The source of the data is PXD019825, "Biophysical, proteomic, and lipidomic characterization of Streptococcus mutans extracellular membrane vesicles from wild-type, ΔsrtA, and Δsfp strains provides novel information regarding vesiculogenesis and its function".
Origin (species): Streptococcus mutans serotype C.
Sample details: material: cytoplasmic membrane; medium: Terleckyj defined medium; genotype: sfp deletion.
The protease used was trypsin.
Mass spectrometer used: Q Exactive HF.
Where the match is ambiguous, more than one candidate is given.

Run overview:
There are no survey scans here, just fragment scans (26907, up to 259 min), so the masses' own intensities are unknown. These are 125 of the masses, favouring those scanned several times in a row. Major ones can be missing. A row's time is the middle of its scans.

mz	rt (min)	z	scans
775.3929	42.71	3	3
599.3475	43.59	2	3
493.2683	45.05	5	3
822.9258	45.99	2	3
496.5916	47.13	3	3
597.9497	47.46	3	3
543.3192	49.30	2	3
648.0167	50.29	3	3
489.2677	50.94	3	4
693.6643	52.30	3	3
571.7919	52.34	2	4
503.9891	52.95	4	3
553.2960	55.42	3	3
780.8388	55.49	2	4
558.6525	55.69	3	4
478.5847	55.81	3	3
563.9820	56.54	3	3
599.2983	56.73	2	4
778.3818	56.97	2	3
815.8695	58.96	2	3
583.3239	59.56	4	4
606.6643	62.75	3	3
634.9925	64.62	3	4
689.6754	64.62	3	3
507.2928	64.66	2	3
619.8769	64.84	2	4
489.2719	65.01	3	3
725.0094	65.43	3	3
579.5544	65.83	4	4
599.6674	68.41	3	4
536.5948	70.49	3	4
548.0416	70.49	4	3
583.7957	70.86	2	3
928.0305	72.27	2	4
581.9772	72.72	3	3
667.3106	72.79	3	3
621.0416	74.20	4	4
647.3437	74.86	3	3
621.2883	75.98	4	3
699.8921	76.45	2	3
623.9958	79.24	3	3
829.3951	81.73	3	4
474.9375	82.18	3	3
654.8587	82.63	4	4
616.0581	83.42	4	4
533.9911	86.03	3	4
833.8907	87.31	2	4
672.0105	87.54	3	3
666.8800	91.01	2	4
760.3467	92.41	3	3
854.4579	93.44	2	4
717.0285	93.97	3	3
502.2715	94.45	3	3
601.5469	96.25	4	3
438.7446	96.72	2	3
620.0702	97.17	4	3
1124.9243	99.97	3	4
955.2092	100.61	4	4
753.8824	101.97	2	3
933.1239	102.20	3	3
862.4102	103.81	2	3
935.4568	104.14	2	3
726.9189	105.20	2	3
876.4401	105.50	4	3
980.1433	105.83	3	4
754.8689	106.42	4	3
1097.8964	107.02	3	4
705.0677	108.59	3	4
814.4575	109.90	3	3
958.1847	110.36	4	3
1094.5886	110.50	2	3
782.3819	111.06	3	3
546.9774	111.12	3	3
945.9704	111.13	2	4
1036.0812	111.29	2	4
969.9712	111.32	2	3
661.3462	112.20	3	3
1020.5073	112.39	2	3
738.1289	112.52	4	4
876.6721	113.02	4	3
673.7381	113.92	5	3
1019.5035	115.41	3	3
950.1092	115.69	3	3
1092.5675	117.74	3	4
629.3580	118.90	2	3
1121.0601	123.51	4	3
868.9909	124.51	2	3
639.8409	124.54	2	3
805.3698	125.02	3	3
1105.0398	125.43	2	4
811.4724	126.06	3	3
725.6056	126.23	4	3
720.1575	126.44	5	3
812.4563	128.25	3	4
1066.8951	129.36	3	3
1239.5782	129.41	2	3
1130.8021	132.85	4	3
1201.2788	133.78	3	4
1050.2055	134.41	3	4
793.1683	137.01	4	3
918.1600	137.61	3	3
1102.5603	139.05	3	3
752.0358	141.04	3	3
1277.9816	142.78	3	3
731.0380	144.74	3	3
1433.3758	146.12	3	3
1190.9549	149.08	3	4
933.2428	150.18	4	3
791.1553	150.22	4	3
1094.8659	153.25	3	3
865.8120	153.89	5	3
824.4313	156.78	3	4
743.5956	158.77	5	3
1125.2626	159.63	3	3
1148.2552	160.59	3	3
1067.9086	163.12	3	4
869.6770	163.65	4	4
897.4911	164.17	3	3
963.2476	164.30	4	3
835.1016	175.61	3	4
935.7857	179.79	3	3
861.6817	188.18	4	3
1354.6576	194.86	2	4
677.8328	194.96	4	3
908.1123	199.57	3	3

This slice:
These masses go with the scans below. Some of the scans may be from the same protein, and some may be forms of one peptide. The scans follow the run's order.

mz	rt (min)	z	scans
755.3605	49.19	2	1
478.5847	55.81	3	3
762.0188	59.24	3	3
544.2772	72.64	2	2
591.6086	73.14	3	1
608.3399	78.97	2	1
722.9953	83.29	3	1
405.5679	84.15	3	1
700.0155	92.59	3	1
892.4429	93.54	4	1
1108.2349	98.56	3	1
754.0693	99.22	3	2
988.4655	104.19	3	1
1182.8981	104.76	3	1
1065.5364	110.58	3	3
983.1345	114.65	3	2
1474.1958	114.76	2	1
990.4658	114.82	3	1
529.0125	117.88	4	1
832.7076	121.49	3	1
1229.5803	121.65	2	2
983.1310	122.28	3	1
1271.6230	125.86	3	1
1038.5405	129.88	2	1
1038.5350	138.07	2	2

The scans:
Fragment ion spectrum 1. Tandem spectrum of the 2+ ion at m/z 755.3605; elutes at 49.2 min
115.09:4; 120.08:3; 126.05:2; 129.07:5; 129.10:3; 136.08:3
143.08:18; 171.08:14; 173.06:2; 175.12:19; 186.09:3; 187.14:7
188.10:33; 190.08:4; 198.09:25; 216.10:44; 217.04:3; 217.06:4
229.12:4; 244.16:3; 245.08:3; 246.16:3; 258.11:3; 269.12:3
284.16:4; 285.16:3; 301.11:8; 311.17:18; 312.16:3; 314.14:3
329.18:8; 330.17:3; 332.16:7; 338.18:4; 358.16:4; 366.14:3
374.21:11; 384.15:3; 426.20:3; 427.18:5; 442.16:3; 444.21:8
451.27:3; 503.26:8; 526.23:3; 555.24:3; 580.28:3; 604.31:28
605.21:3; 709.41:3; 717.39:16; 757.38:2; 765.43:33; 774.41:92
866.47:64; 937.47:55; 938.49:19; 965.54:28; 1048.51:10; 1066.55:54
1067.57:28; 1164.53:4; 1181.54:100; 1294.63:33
What each peak is: 175.12 [y1 +R], 246.16 [y2 +A], 374.21 [y3 +Q], 503.26 [y4 +E], 604.31 [y5 +T], 717.39 [y6 +L], 774.41 [y7 +G], 937.47 [y8 +Y], 1181.54 [y10 +DE], 1294.63 [y11 +I], 216.10 [b2 +NT], 329.18 [b3 +I], 444.21 [b4 +D], 757.38 [y7-NH3], 1048.51 [y9-H2O], 198.09 [b2-H2O], 311.17 [b3-H2O], 312.16 [b3-NH3], 426.20 [b4-H2O], 427.18 [b4-NH3], 555.24 [b5-H2O], 188.10 [a2], 229.12 [internal ID], 245.08 [internal DE], 258.11 [internal EQ], 330.17 [internal TID], 358.16 [internal IDE], 136.08 [imm(Y)]
Peptide call: NTIDEYGLTEQAR (confident)
Protein: Levansucrase (ftf, P11701)

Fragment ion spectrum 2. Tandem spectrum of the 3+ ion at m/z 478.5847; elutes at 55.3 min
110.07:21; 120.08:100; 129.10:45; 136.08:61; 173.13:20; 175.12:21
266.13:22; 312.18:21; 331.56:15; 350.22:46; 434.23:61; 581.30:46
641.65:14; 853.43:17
What each peak is: 175.12 [y1 +R], 434.23 [y4 +TAS], 581.30 [y5 +F], 853.43 [b7], 120.08 [imm(F)], 136.08 [imm(Y)]
Peptide call: LGDKYYLFTASR (fairly confident)
Protein: Levansucrase (ftf, P11701)

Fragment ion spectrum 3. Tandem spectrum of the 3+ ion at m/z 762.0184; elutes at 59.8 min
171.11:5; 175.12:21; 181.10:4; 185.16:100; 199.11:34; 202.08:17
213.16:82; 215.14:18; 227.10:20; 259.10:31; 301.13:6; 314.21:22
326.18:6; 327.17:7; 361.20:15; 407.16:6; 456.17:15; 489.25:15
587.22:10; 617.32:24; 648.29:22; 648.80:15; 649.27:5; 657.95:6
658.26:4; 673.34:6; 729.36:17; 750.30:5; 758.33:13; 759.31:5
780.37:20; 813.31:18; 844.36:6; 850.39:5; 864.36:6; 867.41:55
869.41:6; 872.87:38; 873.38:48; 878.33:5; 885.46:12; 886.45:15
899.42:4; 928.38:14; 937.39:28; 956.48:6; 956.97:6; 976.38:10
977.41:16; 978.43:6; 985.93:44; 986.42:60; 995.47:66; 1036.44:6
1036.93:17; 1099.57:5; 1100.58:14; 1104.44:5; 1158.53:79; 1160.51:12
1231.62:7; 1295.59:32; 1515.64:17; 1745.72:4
What each peak is: 175.12 [y1 +R], 361.20 [y2 +W], 489.25 [y3 +Q], 617.32 [y4 +Q], 780.37 [y5 +Y], 867.41 [y6 +S], 995.47 [y7 +Q], 1158.53 [y8 +Y], 1295.59 [y9 +H], 758.33 [y11(2+) +GY], 844.36 [y13(2+) +GD], 872.87 [y14(2+) +G], 937.39 [y15(2+) +E], 985.93 [y16(2+) +P], 1036.44 [y17(2+) +T], 213.16 [b2 +VL], 314.21 [b3 +T], 850.39 [y6-NH3], 978.43 [y7-NH3], 864.36 [y14-NH3(2+)], 928.38 [y15-H2O(2+)], 977.41 [y16-NH3(2+)], 185.16 [a2], 171.11 [internal TP-CO], 181.10 [internal TP-H2O], 199.11 [internal TP], 215.14 [internal LT], 227.10 [internal PE], 301.13 [internal YH], 456.17 [internal PEGGD], 873.38 [y14(2+) iso1], 986.42 [y16(2+) iso1]
Peptide call: VLTPEGGDGYHYQSYQQWR (confident)
Protein: Levansucrase (ftf, P11701)

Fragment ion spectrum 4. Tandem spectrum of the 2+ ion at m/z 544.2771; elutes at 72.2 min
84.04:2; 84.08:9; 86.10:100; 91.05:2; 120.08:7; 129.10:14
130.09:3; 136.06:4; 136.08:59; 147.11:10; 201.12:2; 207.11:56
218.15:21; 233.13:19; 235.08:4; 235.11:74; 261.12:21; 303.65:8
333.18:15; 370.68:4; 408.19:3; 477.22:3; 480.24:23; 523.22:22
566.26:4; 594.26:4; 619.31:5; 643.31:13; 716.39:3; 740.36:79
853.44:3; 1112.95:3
What each peak is: 147.11 [y1 +K], 218.15 [y2 +A], 333.18 [y3 +N(deam)], 480.24 [y4 +F], 643.31 [y5 +Y], 740.36 [y6 +P], 370.68 [y6(2+)], 853.44 [y7 +I], 235.11 [b2 +YA], 129.10 [y1-H2O], 130.09 [y1-NH3], 201.12 [y2-NH3], 207.11 [a2], 233.13 [internal PY-CO], 261.12 [internal PY], 408.19 [internal PYF], 523.22 [internal PYFN(deam)], 594.26 [internal PYFN(deam)A], 84.08 [imm(K-NH3)], 86.10 [imm(L/I)], 120.08 [imm(F)], 136.08 [imm(Y)]
Peptide call: YAIPYFN(deam)AK (confident)
Protein: Levansucrase (ftf, P11701)

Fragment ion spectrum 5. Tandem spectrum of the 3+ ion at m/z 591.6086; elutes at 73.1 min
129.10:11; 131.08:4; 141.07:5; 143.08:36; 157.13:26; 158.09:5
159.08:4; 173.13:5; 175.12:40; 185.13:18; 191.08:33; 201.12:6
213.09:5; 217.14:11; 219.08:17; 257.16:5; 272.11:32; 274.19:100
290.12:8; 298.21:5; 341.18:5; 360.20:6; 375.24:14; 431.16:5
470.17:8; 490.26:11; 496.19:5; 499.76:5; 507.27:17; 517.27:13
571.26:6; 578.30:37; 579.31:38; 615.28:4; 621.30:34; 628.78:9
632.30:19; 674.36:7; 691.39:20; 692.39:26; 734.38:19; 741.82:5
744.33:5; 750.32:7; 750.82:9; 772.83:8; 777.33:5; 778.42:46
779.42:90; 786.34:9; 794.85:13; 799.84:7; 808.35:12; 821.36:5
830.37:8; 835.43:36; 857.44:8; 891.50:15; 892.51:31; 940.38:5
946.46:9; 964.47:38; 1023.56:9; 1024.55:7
What each peak is: 175.12 [y1 +R], 274.19 [y2 +V], 517.27 [y4 +QD], 632.30 [y5 +D], 744.33 [y13(2+)], 794.85 [y14(2+) +T], 830.37 [y15(2+) +A], 185.13 [b2 +LA], 158.09 [y1-NH3], 257.16 [y2-NH3], 615.28 [y5-NH3], 821.36 [y15-H2O(2+)], 157.13 [a2]
Peptide call: LATATVNLGFDDQDVR, carrying a calcium ion in place of two protons (+37.947 Da) at an undetermined site (tentative)
Protein: Levansucrase (ftf, P11701), if the peptide is right

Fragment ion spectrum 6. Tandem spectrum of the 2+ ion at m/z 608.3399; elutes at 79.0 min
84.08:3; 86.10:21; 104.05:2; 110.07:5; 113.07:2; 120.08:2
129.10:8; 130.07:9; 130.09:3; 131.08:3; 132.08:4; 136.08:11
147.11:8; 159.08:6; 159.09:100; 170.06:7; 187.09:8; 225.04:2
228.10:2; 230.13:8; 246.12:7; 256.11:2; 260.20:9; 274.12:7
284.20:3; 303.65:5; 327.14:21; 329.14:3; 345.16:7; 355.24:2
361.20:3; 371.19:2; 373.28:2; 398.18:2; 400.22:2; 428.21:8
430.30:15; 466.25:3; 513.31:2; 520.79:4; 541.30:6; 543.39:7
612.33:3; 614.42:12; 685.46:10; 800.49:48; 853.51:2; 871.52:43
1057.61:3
What each peak is: 147.11 [y1 +K], 260.20 [y2 +L], 373.28 [y3 +I], 430.30 [y4 +G], 543.39 [y5 +I], 614.42 [y6 +A], 685.46 [y7 +A], 800.49 [y8 +N(deam)], 871.52 [y9 +A], 1057.61 [y10 +W], 159.08 [b2 +AS], 345.16 [b3 +W], 129.10 [y1-H2O], 130.09 [y1-NH3], 520.79 [y10-NH3(2+)], 327.14 [b3-H2O], 398.18 [b4-H2O], 131.08 [a2], 246.12 [internal SW-CO], 256.11 [internal SW-H2O], 274.12 [internal SW], 284.20 [internal IGI], 355.24 [internal AIGI], 371.19 [internal N(deam)AAI], 84.08 [imm(K-NH3)], 86.10 [imm(L/I)], 159.09 [imm(W)]
Peptide call: ASWAN(deam)AAIGILK (confident)
Protein: Levansucrase (ftf, P11701)

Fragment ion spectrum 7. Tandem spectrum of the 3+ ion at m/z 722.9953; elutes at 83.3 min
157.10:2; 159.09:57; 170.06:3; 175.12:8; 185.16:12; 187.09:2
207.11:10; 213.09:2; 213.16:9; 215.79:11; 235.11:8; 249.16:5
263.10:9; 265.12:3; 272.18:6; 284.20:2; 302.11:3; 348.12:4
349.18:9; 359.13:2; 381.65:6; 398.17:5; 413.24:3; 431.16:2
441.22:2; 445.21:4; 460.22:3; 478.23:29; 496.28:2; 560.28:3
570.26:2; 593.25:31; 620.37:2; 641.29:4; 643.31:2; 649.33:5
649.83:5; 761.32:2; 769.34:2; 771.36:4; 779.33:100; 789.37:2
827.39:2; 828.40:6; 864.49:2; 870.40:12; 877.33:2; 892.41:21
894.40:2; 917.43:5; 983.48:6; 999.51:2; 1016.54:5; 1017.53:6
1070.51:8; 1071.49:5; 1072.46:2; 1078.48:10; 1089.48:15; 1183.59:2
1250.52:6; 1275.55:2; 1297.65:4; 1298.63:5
What each peak is: 175.12 [y1 +R], 349.18 [y3 +SS], 478.23 [y4 +E], 593.25 [y5 +D], 779.33 [y6 +W], 892.41 [y7 +I], 1078.48 [y8 +W], 1250.52 [y10 +GD], 213.16 [b2 +VL], 284.20 [b3 +A], 413.24 [b4 +E], 560.28 [b5 +M(ox)], 789.37 [b7 +TQ], 917.43 [b8 +Q], 1089.48 [b10 +GD], 1275.55 [b11 +W], 460.22 [y4-H2O], 761.32 [y6-H2O], 381.65 [y6-NH3(2+)], 496.28 [b5-CH4SO], 643.31 [b6-H2O], 771.36 [b7-H2O], 1071.49 [b10-H2O], 1072.46 [b10-NH3], 185.16 [a2], 302.11 [internal DW], 348.12 [internal AEM(ox)], 359.13 [internal GDW], 159.09 [imm(W)]
Peptide call: VLAEM(ox)TQQGDWIWDESSR (confident)
Protein: Levansucrase (ftf, P11701)

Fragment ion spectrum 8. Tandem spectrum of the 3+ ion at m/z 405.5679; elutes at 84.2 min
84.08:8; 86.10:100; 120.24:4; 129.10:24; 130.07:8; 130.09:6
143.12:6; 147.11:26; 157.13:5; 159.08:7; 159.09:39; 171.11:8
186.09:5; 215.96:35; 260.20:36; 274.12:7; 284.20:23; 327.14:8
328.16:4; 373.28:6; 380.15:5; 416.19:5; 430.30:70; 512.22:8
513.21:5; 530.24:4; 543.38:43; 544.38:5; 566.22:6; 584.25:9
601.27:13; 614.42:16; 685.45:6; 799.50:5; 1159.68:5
Compared with scan 6, the neutral mass is about 0.98 Da lighter. Shared peaks include scan 6's b2, y1, y2, y3, y4, y5, y6 and y7. Moved by the same mass: that scan's y8 to 799.50.
What each peak is: 147.11 [y1 +K], 260.20 [y2 +L], 373.28 [y3 +I], 430.30 [y4 +G], 543.38 [y5 +I], 614.42 [y6 +A], 685.45 [y7 +A], 799.50 [y8 +N], 159.08 [b2 +AS], 416.19 [b4 +WA], 530.24 [b5 +N], 601.27 [b6 +A], 129.10 [y1-H2O], 130.09 [y1-NH3], 327.14 [b3-H2O], 512.22 [b5-H2O], 513.21 [b5-NH3], 584.25 [b6-NH3], 143.12 [internal IG-CO], 171.11 [internal IG], 186.09 [internal AN], 274.12 [internal SW], 284.20 [internal IGI], 328.16 [internal ANAA], 84.08 [imm(K-NH3)], 86.10 [imm(L/I)], 159.09 [imm(W)]
Peptide call: ASWANAAIGILK (confident)
Protein: Levansucrase (ftf, P11701)

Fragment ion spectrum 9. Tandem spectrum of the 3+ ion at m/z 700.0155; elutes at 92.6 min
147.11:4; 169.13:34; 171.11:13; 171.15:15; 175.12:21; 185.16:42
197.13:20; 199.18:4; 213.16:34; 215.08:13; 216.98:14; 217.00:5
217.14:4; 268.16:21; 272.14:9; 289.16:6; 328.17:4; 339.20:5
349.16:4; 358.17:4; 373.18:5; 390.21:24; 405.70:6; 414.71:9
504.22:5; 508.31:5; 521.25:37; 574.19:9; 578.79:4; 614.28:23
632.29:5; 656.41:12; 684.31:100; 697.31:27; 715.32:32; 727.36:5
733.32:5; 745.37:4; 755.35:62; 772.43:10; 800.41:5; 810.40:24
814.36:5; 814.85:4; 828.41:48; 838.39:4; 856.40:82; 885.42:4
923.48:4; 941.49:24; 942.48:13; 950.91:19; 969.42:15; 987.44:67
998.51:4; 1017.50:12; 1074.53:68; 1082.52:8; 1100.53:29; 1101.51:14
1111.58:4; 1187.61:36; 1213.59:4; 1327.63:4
What each peak is: 175.12 [y1 +R], 289.16 [y2 +N], 390.21 [y3 +T], 521.25 [y4 +M], 684.31 [y5 +Y], 755.35 [y6 +A], 856.40 [y7 +T], 987.44 [y8 +M], 1100.53 [y9 +L], 1213.59 [y10 +L], 171.11 [b2 +AV], 268.16 [b3 +P], 885.42 [b10], 998.51 [b11 +L], 1111.58 [b12 +L], 272.14 [y2-NH3], 373.18 [y3-NH3], 504.22 [y4-NH3], 838.39 [y7-H2O], 969.42 [y8-H2O], 1082.52 [y9-H2O], 169.13 [internal VP-CO], 197.13 [internal VP]
Peptide call: AVPVAGSSDTLLMTAYMTNR (confident)
Protein: Levansucrase (ftf, P11701)

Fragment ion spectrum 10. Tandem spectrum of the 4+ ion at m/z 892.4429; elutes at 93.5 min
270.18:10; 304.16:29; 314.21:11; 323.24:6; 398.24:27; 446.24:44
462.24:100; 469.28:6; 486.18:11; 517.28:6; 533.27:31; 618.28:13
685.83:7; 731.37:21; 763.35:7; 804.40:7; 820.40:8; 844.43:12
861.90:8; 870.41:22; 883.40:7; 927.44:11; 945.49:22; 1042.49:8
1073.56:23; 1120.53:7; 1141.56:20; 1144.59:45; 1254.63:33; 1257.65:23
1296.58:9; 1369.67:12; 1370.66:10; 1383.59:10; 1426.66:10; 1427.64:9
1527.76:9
What each peak is: 304.16 [y2 +ER], 618.28 [y5 +AQD], 731.37 [y6 +I], 945.49 [y8 +TL], 1073.56 [y9 +Q], 1144.59 [y10 +A], 1141.56 [y19-H2O(2+)], 323.24 [b3-H2O]
Peptide call: VKLTSDAQTGHQMTYQEFDKIAQTLIAQDER picked at isotope +1 (doubtful); VKLTSDAQ(deam)TGHQMTYQEFDKIAQTLIAQDER (doubtful)
Deamidation and a 13C precursor both add about 1 Da.
Protein: Levansucrase (ftf, P11701), if the peptide is right

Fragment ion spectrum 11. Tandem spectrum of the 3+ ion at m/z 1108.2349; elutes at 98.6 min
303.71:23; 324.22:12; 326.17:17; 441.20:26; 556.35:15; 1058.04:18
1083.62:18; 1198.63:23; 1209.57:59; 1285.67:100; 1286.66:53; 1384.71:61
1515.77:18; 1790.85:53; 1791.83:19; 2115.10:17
What each peak is: 556.35 [y5], 1083.62 [y9], 1198.63 [y10 +D], 1285.67 [y11 +S], 1515.77 [y13 +MV], 1384.71 [y24(2+)], 1209.57 [b10], 1790.85 [b16-NH3], 326.17 [internal PEV], 441.20 [internal PEVD]
Peptide call: KTPEVDQFYTPLLSSTMVSDELERPNVVK (fairly confident)
Protein: Levansucrase (ftf, P11701)

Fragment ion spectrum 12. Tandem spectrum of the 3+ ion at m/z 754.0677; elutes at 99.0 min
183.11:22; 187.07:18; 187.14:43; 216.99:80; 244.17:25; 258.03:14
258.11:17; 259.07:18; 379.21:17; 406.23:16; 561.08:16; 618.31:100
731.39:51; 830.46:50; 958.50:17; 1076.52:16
What each peak is: 406.23 [y4], 618.31 [y6 +PD], 731.39 [y7 +L], 830.46 [y8 +V], 1076.52 [b10]
Peptide call: GKNSTWAPSFLIQVLPDGTTK (fairly confident)
Protein: Levansucrase (ftf, P11701)

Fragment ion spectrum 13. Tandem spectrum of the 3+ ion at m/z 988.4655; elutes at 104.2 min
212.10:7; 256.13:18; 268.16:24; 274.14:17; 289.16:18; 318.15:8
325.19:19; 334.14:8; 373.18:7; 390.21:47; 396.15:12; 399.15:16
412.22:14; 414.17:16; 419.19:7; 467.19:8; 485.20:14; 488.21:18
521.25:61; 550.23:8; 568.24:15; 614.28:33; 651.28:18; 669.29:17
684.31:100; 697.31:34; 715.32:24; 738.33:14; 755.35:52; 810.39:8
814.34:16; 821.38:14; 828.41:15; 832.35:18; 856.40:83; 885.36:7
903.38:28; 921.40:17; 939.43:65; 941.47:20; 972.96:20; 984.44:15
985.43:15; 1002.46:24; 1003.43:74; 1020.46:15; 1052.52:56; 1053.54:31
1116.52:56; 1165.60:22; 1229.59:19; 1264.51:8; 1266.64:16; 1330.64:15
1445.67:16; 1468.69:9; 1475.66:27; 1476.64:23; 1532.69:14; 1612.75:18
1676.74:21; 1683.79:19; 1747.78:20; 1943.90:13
Relative to scan 9, this peptide measures about 865.35 Da heavier. Recurring here: that scan's y2, y3, y4, y5, y6 and y7.
What each peak is: 289.16 [y2 +NR], 390.21 [y3 +T], 521.25 [y4 +M], 684.31 [y5 +Y], 755.35 [y6 +A], 856.40 [y7 +T], 1003.43 [y8 +M(ox)], 1116.52 [y9 +L], 1229.59 [y10 +L], 1330.64 [y11 +T], 1445.67 [y12 +D], 1532.69 [y13 +S], 1676.74 [y15 +GS], 1747.78 [y16 +A], 1943.90 [y18 +PV], 274.14 [b3 +TAT], 921.40 [b8], 1020.46 [b9 +V], 373.18 [y3-NH3], 738.33 [y6-NH3], 939.43 [y8-CH4SO], 985.43 [y8-H2O], 1052.52 [y9-CH4SO], 1165.60 [y10-CH4SO], 1266.64 [y11-CH4SO], 1683.79 [y16-CH4SO], 256.13 [b3-H2O], 419.19 [b4-H2O], 669.29 [b6-H2O], 832.35 [b7-H2O], 903.38 [b8-H2O], 1002.46 [b9-H2O], 268.16 [internal AVP], 325.19 [internal PVAG], 396.15 [internal YSY-H2O], 412.22 [internal PVAGS], 414.17 [internal YSY], 467.19 [internal TAYM], 485.20 [internal SYYA]
Peptide call: TATYSYYAVPVAGSSDTLLM(ox)TAYMTNR (confident)
Protein: Levansucrase (ftf, P11701)

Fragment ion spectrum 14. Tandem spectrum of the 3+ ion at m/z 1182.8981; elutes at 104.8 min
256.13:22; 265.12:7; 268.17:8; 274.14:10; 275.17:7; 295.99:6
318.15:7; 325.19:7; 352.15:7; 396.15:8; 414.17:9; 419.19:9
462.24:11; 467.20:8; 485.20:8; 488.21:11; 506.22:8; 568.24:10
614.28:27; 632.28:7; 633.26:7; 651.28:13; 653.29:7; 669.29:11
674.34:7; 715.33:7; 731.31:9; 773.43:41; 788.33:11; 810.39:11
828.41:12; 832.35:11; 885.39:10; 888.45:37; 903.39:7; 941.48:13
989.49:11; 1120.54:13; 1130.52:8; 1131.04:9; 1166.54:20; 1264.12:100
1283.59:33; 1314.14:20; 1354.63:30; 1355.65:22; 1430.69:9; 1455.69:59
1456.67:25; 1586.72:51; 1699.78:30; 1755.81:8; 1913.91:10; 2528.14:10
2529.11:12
Against scan 13, this peptide measures about 583.30 Da heavier. Recurring here: scan 13's b3. Moved by the same mass: that scan's y8 to 1586.72 (y14 here), y9 to 1699.78 (y15 here), y11 to 1913.91 (y17 here).
What each peak is: 275.17 [y3 +AGK], 773.43 [y7], 888.45 [y8 +N(deam)], 989.49 [y9 +T], 1120.54 [y10 +M], 1283.59 [y11 +Y], 1354.63 [y12 +A], 1455.69 [y13 +T], 1586.72 [y14 +M], 1699.78 [y15 +L], 1913.91 [y17 +TL], 1130.52 [y21(2+)], 1264.12 [y24(2+) +PVA], 1430.69 [y27(2+) +YAV], 274.14 [b3 +TAT], 256.13 [b3-H2O], 419.19 [b4-H2O], 506.22 [b5-H2O], 669.29 [b6-H2O], 832.35 [b7-H2O], 903.39 [b8-H2O], 1456.67 [b27-H2O(2+)], 265.12 [internal TY], 325.19 [internal PVAG], 352.15 [internal TYS], 396.15 [internal YMT], 414.17 [internal YSY], 467.20 [internal MTAY], 485.20 [internal SYYA]
Peptide call: TATYSYYAVPVAGSSDTLLMTAYMTN(deam)RNEVAGK (leaning); TATYSYYAVPVAGSSDTLLMTAYMTNRN(deam)EVAGK (doubtful)
These differ only in where the modification sits.
Protein: Levansucrase (ftf, P11701)

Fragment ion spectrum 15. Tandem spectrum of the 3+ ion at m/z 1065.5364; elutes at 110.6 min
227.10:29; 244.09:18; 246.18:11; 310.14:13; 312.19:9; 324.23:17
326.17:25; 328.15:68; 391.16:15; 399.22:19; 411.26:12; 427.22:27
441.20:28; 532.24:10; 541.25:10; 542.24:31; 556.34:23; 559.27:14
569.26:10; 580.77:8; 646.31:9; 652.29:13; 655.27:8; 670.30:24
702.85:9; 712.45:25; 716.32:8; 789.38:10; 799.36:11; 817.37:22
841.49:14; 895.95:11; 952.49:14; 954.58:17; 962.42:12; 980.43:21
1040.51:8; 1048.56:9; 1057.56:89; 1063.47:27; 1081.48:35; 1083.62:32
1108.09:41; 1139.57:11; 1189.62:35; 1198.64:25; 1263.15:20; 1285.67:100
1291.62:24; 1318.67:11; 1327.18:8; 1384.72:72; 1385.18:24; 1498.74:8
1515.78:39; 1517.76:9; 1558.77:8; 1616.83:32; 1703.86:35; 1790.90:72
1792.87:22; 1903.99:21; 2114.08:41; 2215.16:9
Against scan 11, the neutral mass is about 128.10 Da lighter. The peaks in common include scan 11's y5, y9, y10, y11 and y13. Shifted by that mass: that scan's b10 to 1081.48 (b9 here).
What each peak is: 246.18 [y2 +VK], 556.34 [y5 +PNV], 712.45 [y6 +R], 841.49 [y7 +E], 954.58 [y8 +L], 1083.62 [y9 +E], 1198.64 [y10 +D], 1285.67 [y11 +S], 1515.78 [y13 +MV], 1616.83 [y14 +T], 1703.86 [y15 +S], 1790.90 [y16 +S], 895.95 [y16(2+)], 1903.99 [y17 +L], 952.49 [y17(2+)], 1057.56 [y19(2+) +PL], 2215.16 [y20 +T], 1108.09 [y20(2+)], 1189.62 [y21(2+) +Y], 1263.15 [y22(2+) +F], 1327.18 [y23(2+) +Q], 1498.74 [y26(2+) +EVD], 328.15 [b3 +TPE], 427.22 [b4 +V], 542.24 [b5 +D], 670.30 [b6 +Q], 817.37 [b7 +F], 980.43 [b8 +Y], 1081.48 [b9 +T], 1291.62 [b11 +PL], 1048.56 [y19-H2O(2+)], 1318.67 [y23-NH3(2+)], 310.14 [b3-H2O], 652.29 [b6-H2O], 799.36 [b7-H2O], 962.42 [b8-H2O], 1063.47 [b9-H2O], 399.22 [a4], 789.38 [a7], 227.10 [internal PE], 244.09 [internal DQ], 312.19 [internal TPL], 324.23 [internal PLL], 326.17 [internal PEV], 391.16 [internal DQF], 411.26 [internal PLLS], 441.20 [internal PEVD], 569.26 [internal PEVDQ], 716.32 [internal PEVDQF]
Peptide call: TPEVDQFYTPLLSSTMVSDELERPNVVK (confident)
Protein: Levansucrase (ftf, P11701)

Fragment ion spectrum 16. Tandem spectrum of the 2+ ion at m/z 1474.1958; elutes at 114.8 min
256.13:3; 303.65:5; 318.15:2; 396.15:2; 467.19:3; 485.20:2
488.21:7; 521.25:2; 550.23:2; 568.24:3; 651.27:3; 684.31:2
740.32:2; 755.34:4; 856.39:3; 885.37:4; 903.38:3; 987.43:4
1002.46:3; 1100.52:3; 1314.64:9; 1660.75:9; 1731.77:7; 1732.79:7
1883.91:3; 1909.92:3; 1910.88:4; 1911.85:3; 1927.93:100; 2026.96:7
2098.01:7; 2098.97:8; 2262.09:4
Against scan 13, this peptide measures about 16.00 Da lighter. Recurring here: scan 13's y4, y5, y6 and y7. Moved by the same mass: that scan's y8 to 987.43, y9 to 1100.52, y11 to 1314.64, y15 to 1660.75, y16 to 1731.77.
What each peak is: 521.25 [y4], 684.31 [y5 +Y], 755.34 [y6 +A], 856.39 [y7 +T], 987.43 [y8 +M], 1100.52 [y9 +L], 1314.64 [y11 +TL], 1660.75 [y15], 1731.77 [y16 +A], 1927.93 [y18 +PV], 2026.96 [y19 +V], 2098.01 [y20 +A], 1909.92 [y18-H2O], 1910.88 [y18-NH3], 256.13 [b3-H2O], 903.38 [b8-H2O], 1002.46 [b9-H2O], 396.15 [internal YMT], 467.19 [internal MTAY], 485.20 [internal SYYA]
Peptide call: TATYSYYAVPVAGSSDTLLMTAYMTNR (fairly confident)
Protein: Levansucrase (ftf, P11701)

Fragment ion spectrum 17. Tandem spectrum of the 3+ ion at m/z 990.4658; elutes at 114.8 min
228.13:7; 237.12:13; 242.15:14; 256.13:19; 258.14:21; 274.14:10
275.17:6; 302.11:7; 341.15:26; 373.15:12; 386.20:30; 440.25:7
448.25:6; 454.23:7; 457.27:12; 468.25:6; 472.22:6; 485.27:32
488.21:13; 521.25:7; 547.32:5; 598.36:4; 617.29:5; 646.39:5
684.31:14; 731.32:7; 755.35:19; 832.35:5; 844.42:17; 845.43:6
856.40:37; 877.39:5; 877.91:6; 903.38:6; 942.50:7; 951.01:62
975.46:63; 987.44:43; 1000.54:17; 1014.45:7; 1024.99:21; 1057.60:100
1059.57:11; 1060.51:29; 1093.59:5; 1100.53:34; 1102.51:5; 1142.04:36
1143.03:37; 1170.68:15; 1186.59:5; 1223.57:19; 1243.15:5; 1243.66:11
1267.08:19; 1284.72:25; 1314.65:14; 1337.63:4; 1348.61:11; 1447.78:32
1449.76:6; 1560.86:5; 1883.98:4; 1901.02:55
Compared with scan 16, this peptide measures about 22.00 Da heavier. Recurring here: scan 16's y4, y5, y6, y7, y8, y9 and y11.
What each peak is: 521.25 [y4], 684.31 [y5 +Y], 755.35 [y6 +A], 856.40 [y7 +T], 987.44 [y8 +M], 1100.53 [y9 +L], 1314.65 [y11 +TL], 877.39 [y16(2+)], 975.46 [y18(2+) +PV], 1024.99 [y19(2+) +V], 1060.51 [y20(2+) +A], 1142.04 [y21(2+) +Y], 1223.57 [y22(2+) +Y], 1267.08 [y23(2+) +S], 1348.61 [y24(2+) +Y], 274.14 [b3 +TAT], 256.13 [b3-H2O], 832.35 [b7-H2O], 903.38 [b8-H2O], 228.13 [internal VAG]
Peptide call: TATYSYYAVPVAGSSDTLLMTAYMTNR with a sodium ion in place of a proton (+21.982 Da); the site is not settled (fairly confident)
Protein: Levansucrase (ftf, P11701)

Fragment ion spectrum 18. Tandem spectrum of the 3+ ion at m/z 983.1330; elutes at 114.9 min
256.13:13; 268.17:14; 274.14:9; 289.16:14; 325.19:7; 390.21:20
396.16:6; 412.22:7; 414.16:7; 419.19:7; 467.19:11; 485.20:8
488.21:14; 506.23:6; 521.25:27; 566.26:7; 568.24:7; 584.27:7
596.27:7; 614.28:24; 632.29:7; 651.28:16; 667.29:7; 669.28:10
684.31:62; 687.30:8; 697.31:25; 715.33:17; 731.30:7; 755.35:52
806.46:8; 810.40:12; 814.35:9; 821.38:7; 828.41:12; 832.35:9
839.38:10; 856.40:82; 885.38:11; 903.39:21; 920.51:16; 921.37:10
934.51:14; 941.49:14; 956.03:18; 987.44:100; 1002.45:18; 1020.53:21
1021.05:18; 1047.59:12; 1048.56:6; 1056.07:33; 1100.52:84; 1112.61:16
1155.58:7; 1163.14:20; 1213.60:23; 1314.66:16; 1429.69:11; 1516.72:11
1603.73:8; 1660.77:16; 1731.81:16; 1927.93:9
The same neutral mass as scan 16, in a different charge state and at about the same time. The peaks in common include that scan's y6, y7, y8, y9, y11, y15, y16 and y18.
What each peak is: 289.16 [y2 +NR], 390.21 [y3 +T], 521.25 [y4 +M], 684.31 [y5 +Y], 755.35 [y6 +A], 856.40 [y7 +T], 987.44 [y8 +M], 1100.52 [y9 +L], 1213.60 [y10 +L], 1314.66 [y11 +T], 1429.69 [y12 +D], 1516.72 [y13 +S], 1660.77 [y15 +GS], 1731.81 [y16 +A], 1927.93 [y18 +PV], 274.14 [b3 +TAT], 687.30 [b6 +YSY], 667.29 [y5-NH3], 256.13 [b3-H2O], 419.19 [b4-H2O], 506.23 [b5-H2O], 832.35 [b7-H2O], 903.39 [b8-H2O], 1002.45 [b9-H2O], 268.17 [internal AVP], 325.19 [internal PVAG], 396.16 [internal YMT], 412.22 [internal PVAGS], 414.16 [internal YSY], 485.20 [internal SYYA]
Peptide call: TATYSYYAVPVAGSSDTLLMTAYMTNR (confident)
Protein: Levansucrase (ftf, P11701)

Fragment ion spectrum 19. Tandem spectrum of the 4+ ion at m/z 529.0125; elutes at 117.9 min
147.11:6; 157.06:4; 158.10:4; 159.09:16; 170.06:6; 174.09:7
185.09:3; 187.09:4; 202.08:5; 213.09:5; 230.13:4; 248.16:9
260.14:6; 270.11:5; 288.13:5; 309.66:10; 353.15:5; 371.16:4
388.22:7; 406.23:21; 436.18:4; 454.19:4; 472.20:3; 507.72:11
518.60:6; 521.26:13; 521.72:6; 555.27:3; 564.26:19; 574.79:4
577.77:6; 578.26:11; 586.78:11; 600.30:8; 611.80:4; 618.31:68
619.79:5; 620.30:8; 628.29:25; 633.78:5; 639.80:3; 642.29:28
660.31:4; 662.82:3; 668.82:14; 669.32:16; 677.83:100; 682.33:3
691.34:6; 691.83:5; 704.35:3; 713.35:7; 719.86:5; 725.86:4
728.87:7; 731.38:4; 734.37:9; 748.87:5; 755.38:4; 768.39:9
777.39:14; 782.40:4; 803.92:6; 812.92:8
What each peak is: -
Peptide call: not identified

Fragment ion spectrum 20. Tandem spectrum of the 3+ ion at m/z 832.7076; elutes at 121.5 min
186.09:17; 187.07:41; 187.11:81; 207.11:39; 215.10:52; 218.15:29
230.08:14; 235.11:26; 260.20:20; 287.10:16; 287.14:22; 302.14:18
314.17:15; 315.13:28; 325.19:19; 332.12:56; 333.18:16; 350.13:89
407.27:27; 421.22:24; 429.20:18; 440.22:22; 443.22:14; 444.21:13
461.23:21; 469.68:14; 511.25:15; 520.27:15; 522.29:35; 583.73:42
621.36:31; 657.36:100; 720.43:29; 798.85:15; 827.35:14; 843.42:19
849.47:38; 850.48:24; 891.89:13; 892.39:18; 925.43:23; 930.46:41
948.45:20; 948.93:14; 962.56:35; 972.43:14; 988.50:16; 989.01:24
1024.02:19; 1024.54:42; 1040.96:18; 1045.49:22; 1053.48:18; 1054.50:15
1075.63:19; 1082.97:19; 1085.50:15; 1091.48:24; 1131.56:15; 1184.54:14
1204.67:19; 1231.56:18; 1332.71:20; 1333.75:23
What each peak is: 218.15 [y2 +AK], 333.18 [y3 +D], 461.23 [y4 +Q], 657.36 [y6 +PV], 843.42 [y7 +W], 930.46 [y8 +S], 1045.49 [y9 +D], 1231.56 [y10 +W], 798.85 [y13(2+) +LD(k)V], 891.89 [y15(2+) +AD], 948.45 [y16(2+) +I], 1040.96 [y18(2+) +GQ], 1091.48 [y19(2+) +T], 187.07 [b2 +DA], 315.13 [b3 +Q], 443.22 [y4-H2O], 444.21 [y4-NH3], 1082.97 [y19-NH3(2+)], 287.14 [a3], 325.19 [internal PVQ], 511.25 [internal PVQDA], 892.39 [y15(2+) iso1]
Peptide call: DAQTGQIADLDVWDSWPVQDAK plus a potassium ion in place of a proton (+37.956 Da), site not determined (fairly confident)
Protein: Levansucrase (ftf, P11701)

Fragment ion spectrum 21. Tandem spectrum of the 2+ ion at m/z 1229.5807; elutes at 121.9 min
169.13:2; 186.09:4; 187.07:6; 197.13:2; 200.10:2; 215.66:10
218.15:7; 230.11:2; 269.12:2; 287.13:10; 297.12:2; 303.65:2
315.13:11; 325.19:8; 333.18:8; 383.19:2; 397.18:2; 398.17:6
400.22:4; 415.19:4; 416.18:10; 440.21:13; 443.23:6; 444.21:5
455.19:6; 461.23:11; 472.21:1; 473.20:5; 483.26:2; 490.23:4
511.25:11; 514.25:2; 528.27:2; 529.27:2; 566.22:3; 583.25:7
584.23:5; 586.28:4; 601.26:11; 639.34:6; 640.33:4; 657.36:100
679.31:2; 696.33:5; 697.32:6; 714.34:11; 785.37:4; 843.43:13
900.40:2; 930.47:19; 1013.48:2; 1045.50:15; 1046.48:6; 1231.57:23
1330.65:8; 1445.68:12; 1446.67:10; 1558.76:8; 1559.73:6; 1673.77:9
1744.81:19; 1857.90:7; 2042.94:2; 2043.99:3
Compared with scan 20, this peptide measures about 37.95 Da lighter. Shared peaks include scan 20's y2, y3, y4, y6, y7, y8, y9 and y10.
What each peak is: 218.15 [y2 +AK], 333.18 [y3 +D], 461.23 [y4 +Q], 657.36 [y6 +PV], 843.43 [y7 +W], 930.47 [y8 +S], 1045.50 [y9 +D], 1231.57 [y10 +W], 1330.65 [y11 +V], 1445.68 [y12 +D], 1558.76 [y13 +L], 1673.77 [y14 +D], 1744.81 [y15 +A], 1857.90 [y16 +I], 187.07 [b2 +DA], 315.13 [b3 +Q], 416.18 [b4 +T], 473.20 [b5 +G], 601.26 [b6 +Q], 714.34 [b7 +I], 785.37 [b8 +A], 900.40 [b9 +D], 1013.48 [b10 +L], 443.23 [y4-H2O], 444.21 [y4-NH3], 639.34 [y6-H2O], 640.33 [y6-NH3], 297.12 [b3-H2O], 398.17 [b4-H2O], 455.19 [b5-H2O], 583.25 [b6-H2O], 584.23 [b6-NH3], 696.33 [b7-H2O], 697.32 [b7-NH3], 287.13 [a3], 169.13 [internal PV-CO], 186.09 [internal GQ], 197.13 [internal PV], 200.10 [internal AQ], 230.11 [internal QT], 325.19 [internal PVQ], 400.22 [internal TGQI], 440.21 [internal PVQD], 511.25 [internal PVQDA]
Peptide call: DAQTGQIADLDVWDSWPVQDAK (confident)
Protein: Levansucrase (ftf, P11701)

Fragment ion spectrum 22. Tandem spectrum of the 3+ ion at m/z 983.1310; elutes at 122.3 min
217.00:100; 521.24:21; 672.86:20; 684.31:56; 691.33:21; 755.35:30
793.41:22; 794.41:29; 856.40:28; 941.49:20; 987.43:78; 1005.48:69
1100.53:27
Same neutral mass as scan 16, at another charge, but 8 min later. The peaks in common include scan 16's y4, y5, y6, y7, y8 and y9.
What each peak is: 521.24 [y4], 684.31 [y5 +Y], 755.35 [y6 +A], 856.40 [y7 +T], 987.43 [y8 +M], 1100.53 [y9 +L], 1005.48 [y19-NH3(2+)]
Peptide call: TATYSYYAVPVAGSSDTLLMTAYMTNR (tentative)
Protein: Levansucrase (ftf, P11701), if the peptide is right

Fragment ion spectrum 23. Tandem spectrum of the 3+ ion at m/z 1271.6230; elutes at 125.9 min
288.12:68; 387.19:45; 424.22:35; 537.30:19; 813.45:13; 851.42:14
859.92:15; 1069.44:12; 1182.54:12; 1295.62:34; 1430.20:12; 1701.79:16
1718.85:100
What each peak is: 424.22 [y3 +YNK], 537.30 [y4 +L], 813.45 [y6 +YL], 1718.85 [y14], 859.92 [y14(2+)], 288.12 [b3 +TGE], 387.19 [b4 +V], 851.42 [y14-NH3(2+)]
Peptide call: TGEVINWN(deam)GYQLVVAM(ox)MGIPNTNDNHIYLLYNK picked at isotope +1 (doubtful); TGEVINWNGYQLVVAM(ox)MGIPNTNDNHIYLLYNK picked at isotope +2 (doubtful); TGEVINWNGYQLVVAMM(ox)GIPNTNDNHIYLLYNK picked at isotope +2 (doubtful); TGEVIN(deam)WNGYQLVVAM(ox)MGIPNTNDNHIYLLYNK picked at isotope +1 (doubtful)
Protein: Levansucrase (ftf, P11701), if the peptide is right

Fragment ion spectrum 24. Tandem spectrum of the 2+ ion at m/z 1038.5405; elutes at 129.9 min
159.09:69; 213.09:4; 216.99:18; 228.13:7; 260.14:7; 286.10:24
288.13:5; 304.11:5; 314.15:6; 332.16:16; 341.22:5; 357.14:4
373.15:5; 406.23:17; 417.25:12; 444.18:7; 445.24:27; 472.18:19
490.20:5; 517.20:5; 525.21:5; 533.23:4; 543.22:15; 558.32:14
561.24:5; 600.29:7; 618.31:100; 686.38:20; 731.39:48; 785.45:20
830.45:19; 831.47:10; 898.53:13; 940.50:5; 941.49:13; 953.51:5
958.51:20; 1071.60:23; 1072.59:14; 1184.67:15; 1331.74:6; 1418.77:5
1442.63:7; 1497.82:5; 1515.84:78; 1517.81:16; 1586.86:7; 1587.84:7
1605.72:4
Relative to scan 12, this peptide measures about 184.11 Da lighter. The peaks in common include that scan's y4, y6, y7 and y8.
What each peak is: 406.23 [y4], 618.31 [y6 +PD], 731.39 [y7 +L], 830.45 [y8 +V], 958.51 [y9 +Q], 1071.60 [y10 +I], 1184.67 [y11 +L], 1331.74 [y12 +F], 1418.77 [y13 +S], 1515.84 [y14 +P], 1586.86 [y15 +A], 304.11 [b3 +N(deam)ST], 490.20 [b4 +W], 561.24 [b5 +A], 600.29 [y6-H2O], 940.50 [y9-H2O], 941.49 [y9-NH3], 1497.82 [y14-H2O], 286.10 [b3-H2O], 472.18 [b4-H2O], 543.22 [b5-H2O], 533.23 [a5], 213.09 [internal PD], 228.13 [internal QV], 260.14 [internal TW-CO], 288.13 [internal TW], 314.15 [internal PSF-H2O], 332.16 [internal PSF], 341.22 [internal IQV], 445.24 [internal PSFL], 558.32 [internal PSFLI], 686.38 [internal PSFLIQ], 159.09 [imm(W)]
Peptide call: N(deam)STWAPSFLIQVLPDGTTK (confident)
Protein: Levansucrase (ftf, P11701)

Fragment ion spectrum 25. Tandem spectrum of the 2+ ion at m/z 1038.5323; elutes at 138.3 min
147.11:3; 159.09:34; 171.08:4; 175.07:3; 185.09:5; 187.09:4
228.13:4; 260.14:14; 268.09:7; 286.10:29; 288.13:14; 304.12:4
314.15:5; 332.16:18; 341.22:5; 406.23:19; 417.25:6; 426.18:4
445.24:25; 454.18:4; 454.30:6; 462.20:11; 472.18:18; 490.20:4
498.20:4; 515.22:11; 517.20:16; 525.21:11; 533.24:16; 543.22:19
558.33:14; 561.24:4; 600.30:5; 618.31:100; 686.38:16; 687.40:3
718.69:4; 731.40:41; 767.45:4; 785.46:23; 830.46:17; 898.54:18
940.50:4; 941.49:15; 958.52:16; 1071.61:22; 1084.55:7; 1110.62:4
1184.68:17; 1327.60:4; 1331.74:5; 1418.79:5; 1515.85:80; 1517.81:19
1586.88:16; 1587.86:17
Same precursor as scan 24, but 8 min later. The peaks in common include that scan's y8, y9, y10, y11, y12, y13, y14 and y15.
What each peak is: 147.11 [y1 +K], 406.23 [y4 +GTT], 618.31 [y6 +PD], 731.40 [y7 +L], 830.46 [y8 +V], 958.52 [y9 +Q], 1071.61 [y10 +I], 1184.68 [y11 +L], 1331.74 [y12 +F], 1418.79 [y13 +S], 1515.85 [y14 +P], 1586.88 [y15 +A], 304.12 [b3 +N(deam)ST], 490.20 [b4 +W], 561.24 [b5 +A], 600.30 [y6-H2O], 940.50 [y9-H2O], 941.49 [y9-NH3], 286.10 [b3-H2O], 472.18 [b4-H2O], 543.22 [b5-H2O], 175.07 [a2], 462.20 [a4], 533.24 [a5], 185.09 [internal PS], 228.13 [internal QV], 260.14 [internal TW-CO], 288.13 [internal TW], 314.15 [internal PSF-H2O], 332.16 [internal PSF], 341.22 [internal IQV], 445.24 [internal PSFL], 454.30 [internal LIQV], 558.33 [internal PSFLI], 686.38 [internal PSFLIQ], 159.09 [imm(W)]
Peptide call: N(deam)STWAPSFLIQVLPDGTTK (confident)
Protein: Levansucrase (ftf, P11701)

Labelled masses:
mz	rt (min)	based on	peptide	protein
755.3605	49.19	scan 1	NTIDEYGLTEQAR	ftf
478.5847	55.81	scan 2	LGDKYYLFTASR	ftf
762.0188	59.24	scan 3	VLTPEGGDGYHYQSYQQWR	ftf
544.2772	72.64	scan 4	YAIPYFN(deam)AK	ftf
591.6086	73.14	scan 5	LATATVNLGFDDQDVR + a calcium ion in place of two protons (+37.947 Da) (site open) (only a guess)	ftf, if the peptide is right
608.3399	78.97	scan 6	ASWAN(deam)AAIGILK	ftf
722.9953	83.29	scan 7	VLAEM(ox)TQQGDWIWDESSR	ftf
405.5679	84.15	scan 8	ASWANAAIGILK	ftf
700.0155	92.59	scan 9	AVPVAGSSDTLLMTAYMTNR	ftf
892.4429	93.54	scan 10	VKLTSDAQTGHQMTYQEFDKIAQTLIAQDER picked at isotope +1 (only a guess)	ftf, if the peptide is right
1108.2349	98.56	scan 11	KTPEVDQFYTPLLSSTMVSDELERPNVVK	ftf
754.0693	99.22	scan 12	GKNSTWAPSFLIQVLPDGTTK	ftf
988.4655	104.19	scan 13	TATYSYYAVPVAGSSDTLLM(ox)TAYMTNR	ftf
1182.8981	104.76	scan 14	TATYSYYAVPVAGSSDTLLMTAYMTN(deam)RNEVAGK (site uncertain)	ftf
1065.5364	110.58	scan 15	TPEVDQFYTPLLSSTMVSDELERPNVVK	ftf
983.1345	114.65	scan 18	TATYSYYAVPVAGSSDTLLMTAYMTNR	ftf
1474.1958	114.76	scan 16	TATYSYYAVPVAGSSDTLLMTAYMTNR	ftf
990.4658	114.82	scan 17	TATYSYYAVPVAGSSDTLLMTAYMTNR, carrying a sodium ion in place of a proton (+21.982 Da) at an undetermined site	ftf
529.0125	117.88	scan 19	no label	-
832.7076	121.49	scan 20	DAQTGQIADLDVWDSWPVQDAK with a potassium ion in place of a proton (+37.956 Da); the site is not settled	ftf
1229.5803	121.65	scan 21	DAQTGQIADLDVWDSWPVQDAK	ftf
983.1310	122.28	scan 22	TATYSYYAVPVAGSSDTLLMTAYMTNR (uncertain)	ftf, if the peptide is right
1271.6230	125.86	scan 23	TGEVINWN(deam)GYQLVVAM(ox)MGIPNTNDNHIYLLYNK picked at isotope +1 (only a guess)	ftf, if the peptide is right
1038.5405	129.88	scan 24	N(deam)STWAPSFLIQVLPDGTTK	ftf
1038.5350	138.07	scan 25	N(deam)STWAPSFLIQVLPDGTTK	ftf

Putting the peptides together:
- Scans 1, 2, 3, 4, 6, 7, 8, 9, 11, 12, 13, 14, 15, 16, 17, 18, 20, 21, 24 and 25: 14 peptides of Levansucrase (ftf, P11701). These scans cover residues 146-158, 213-221, 233-254, 369-387, 460-471, 477-517 and 572-643 of its 795 residues. Scans 5, 10, 22 and 23 may belong here too.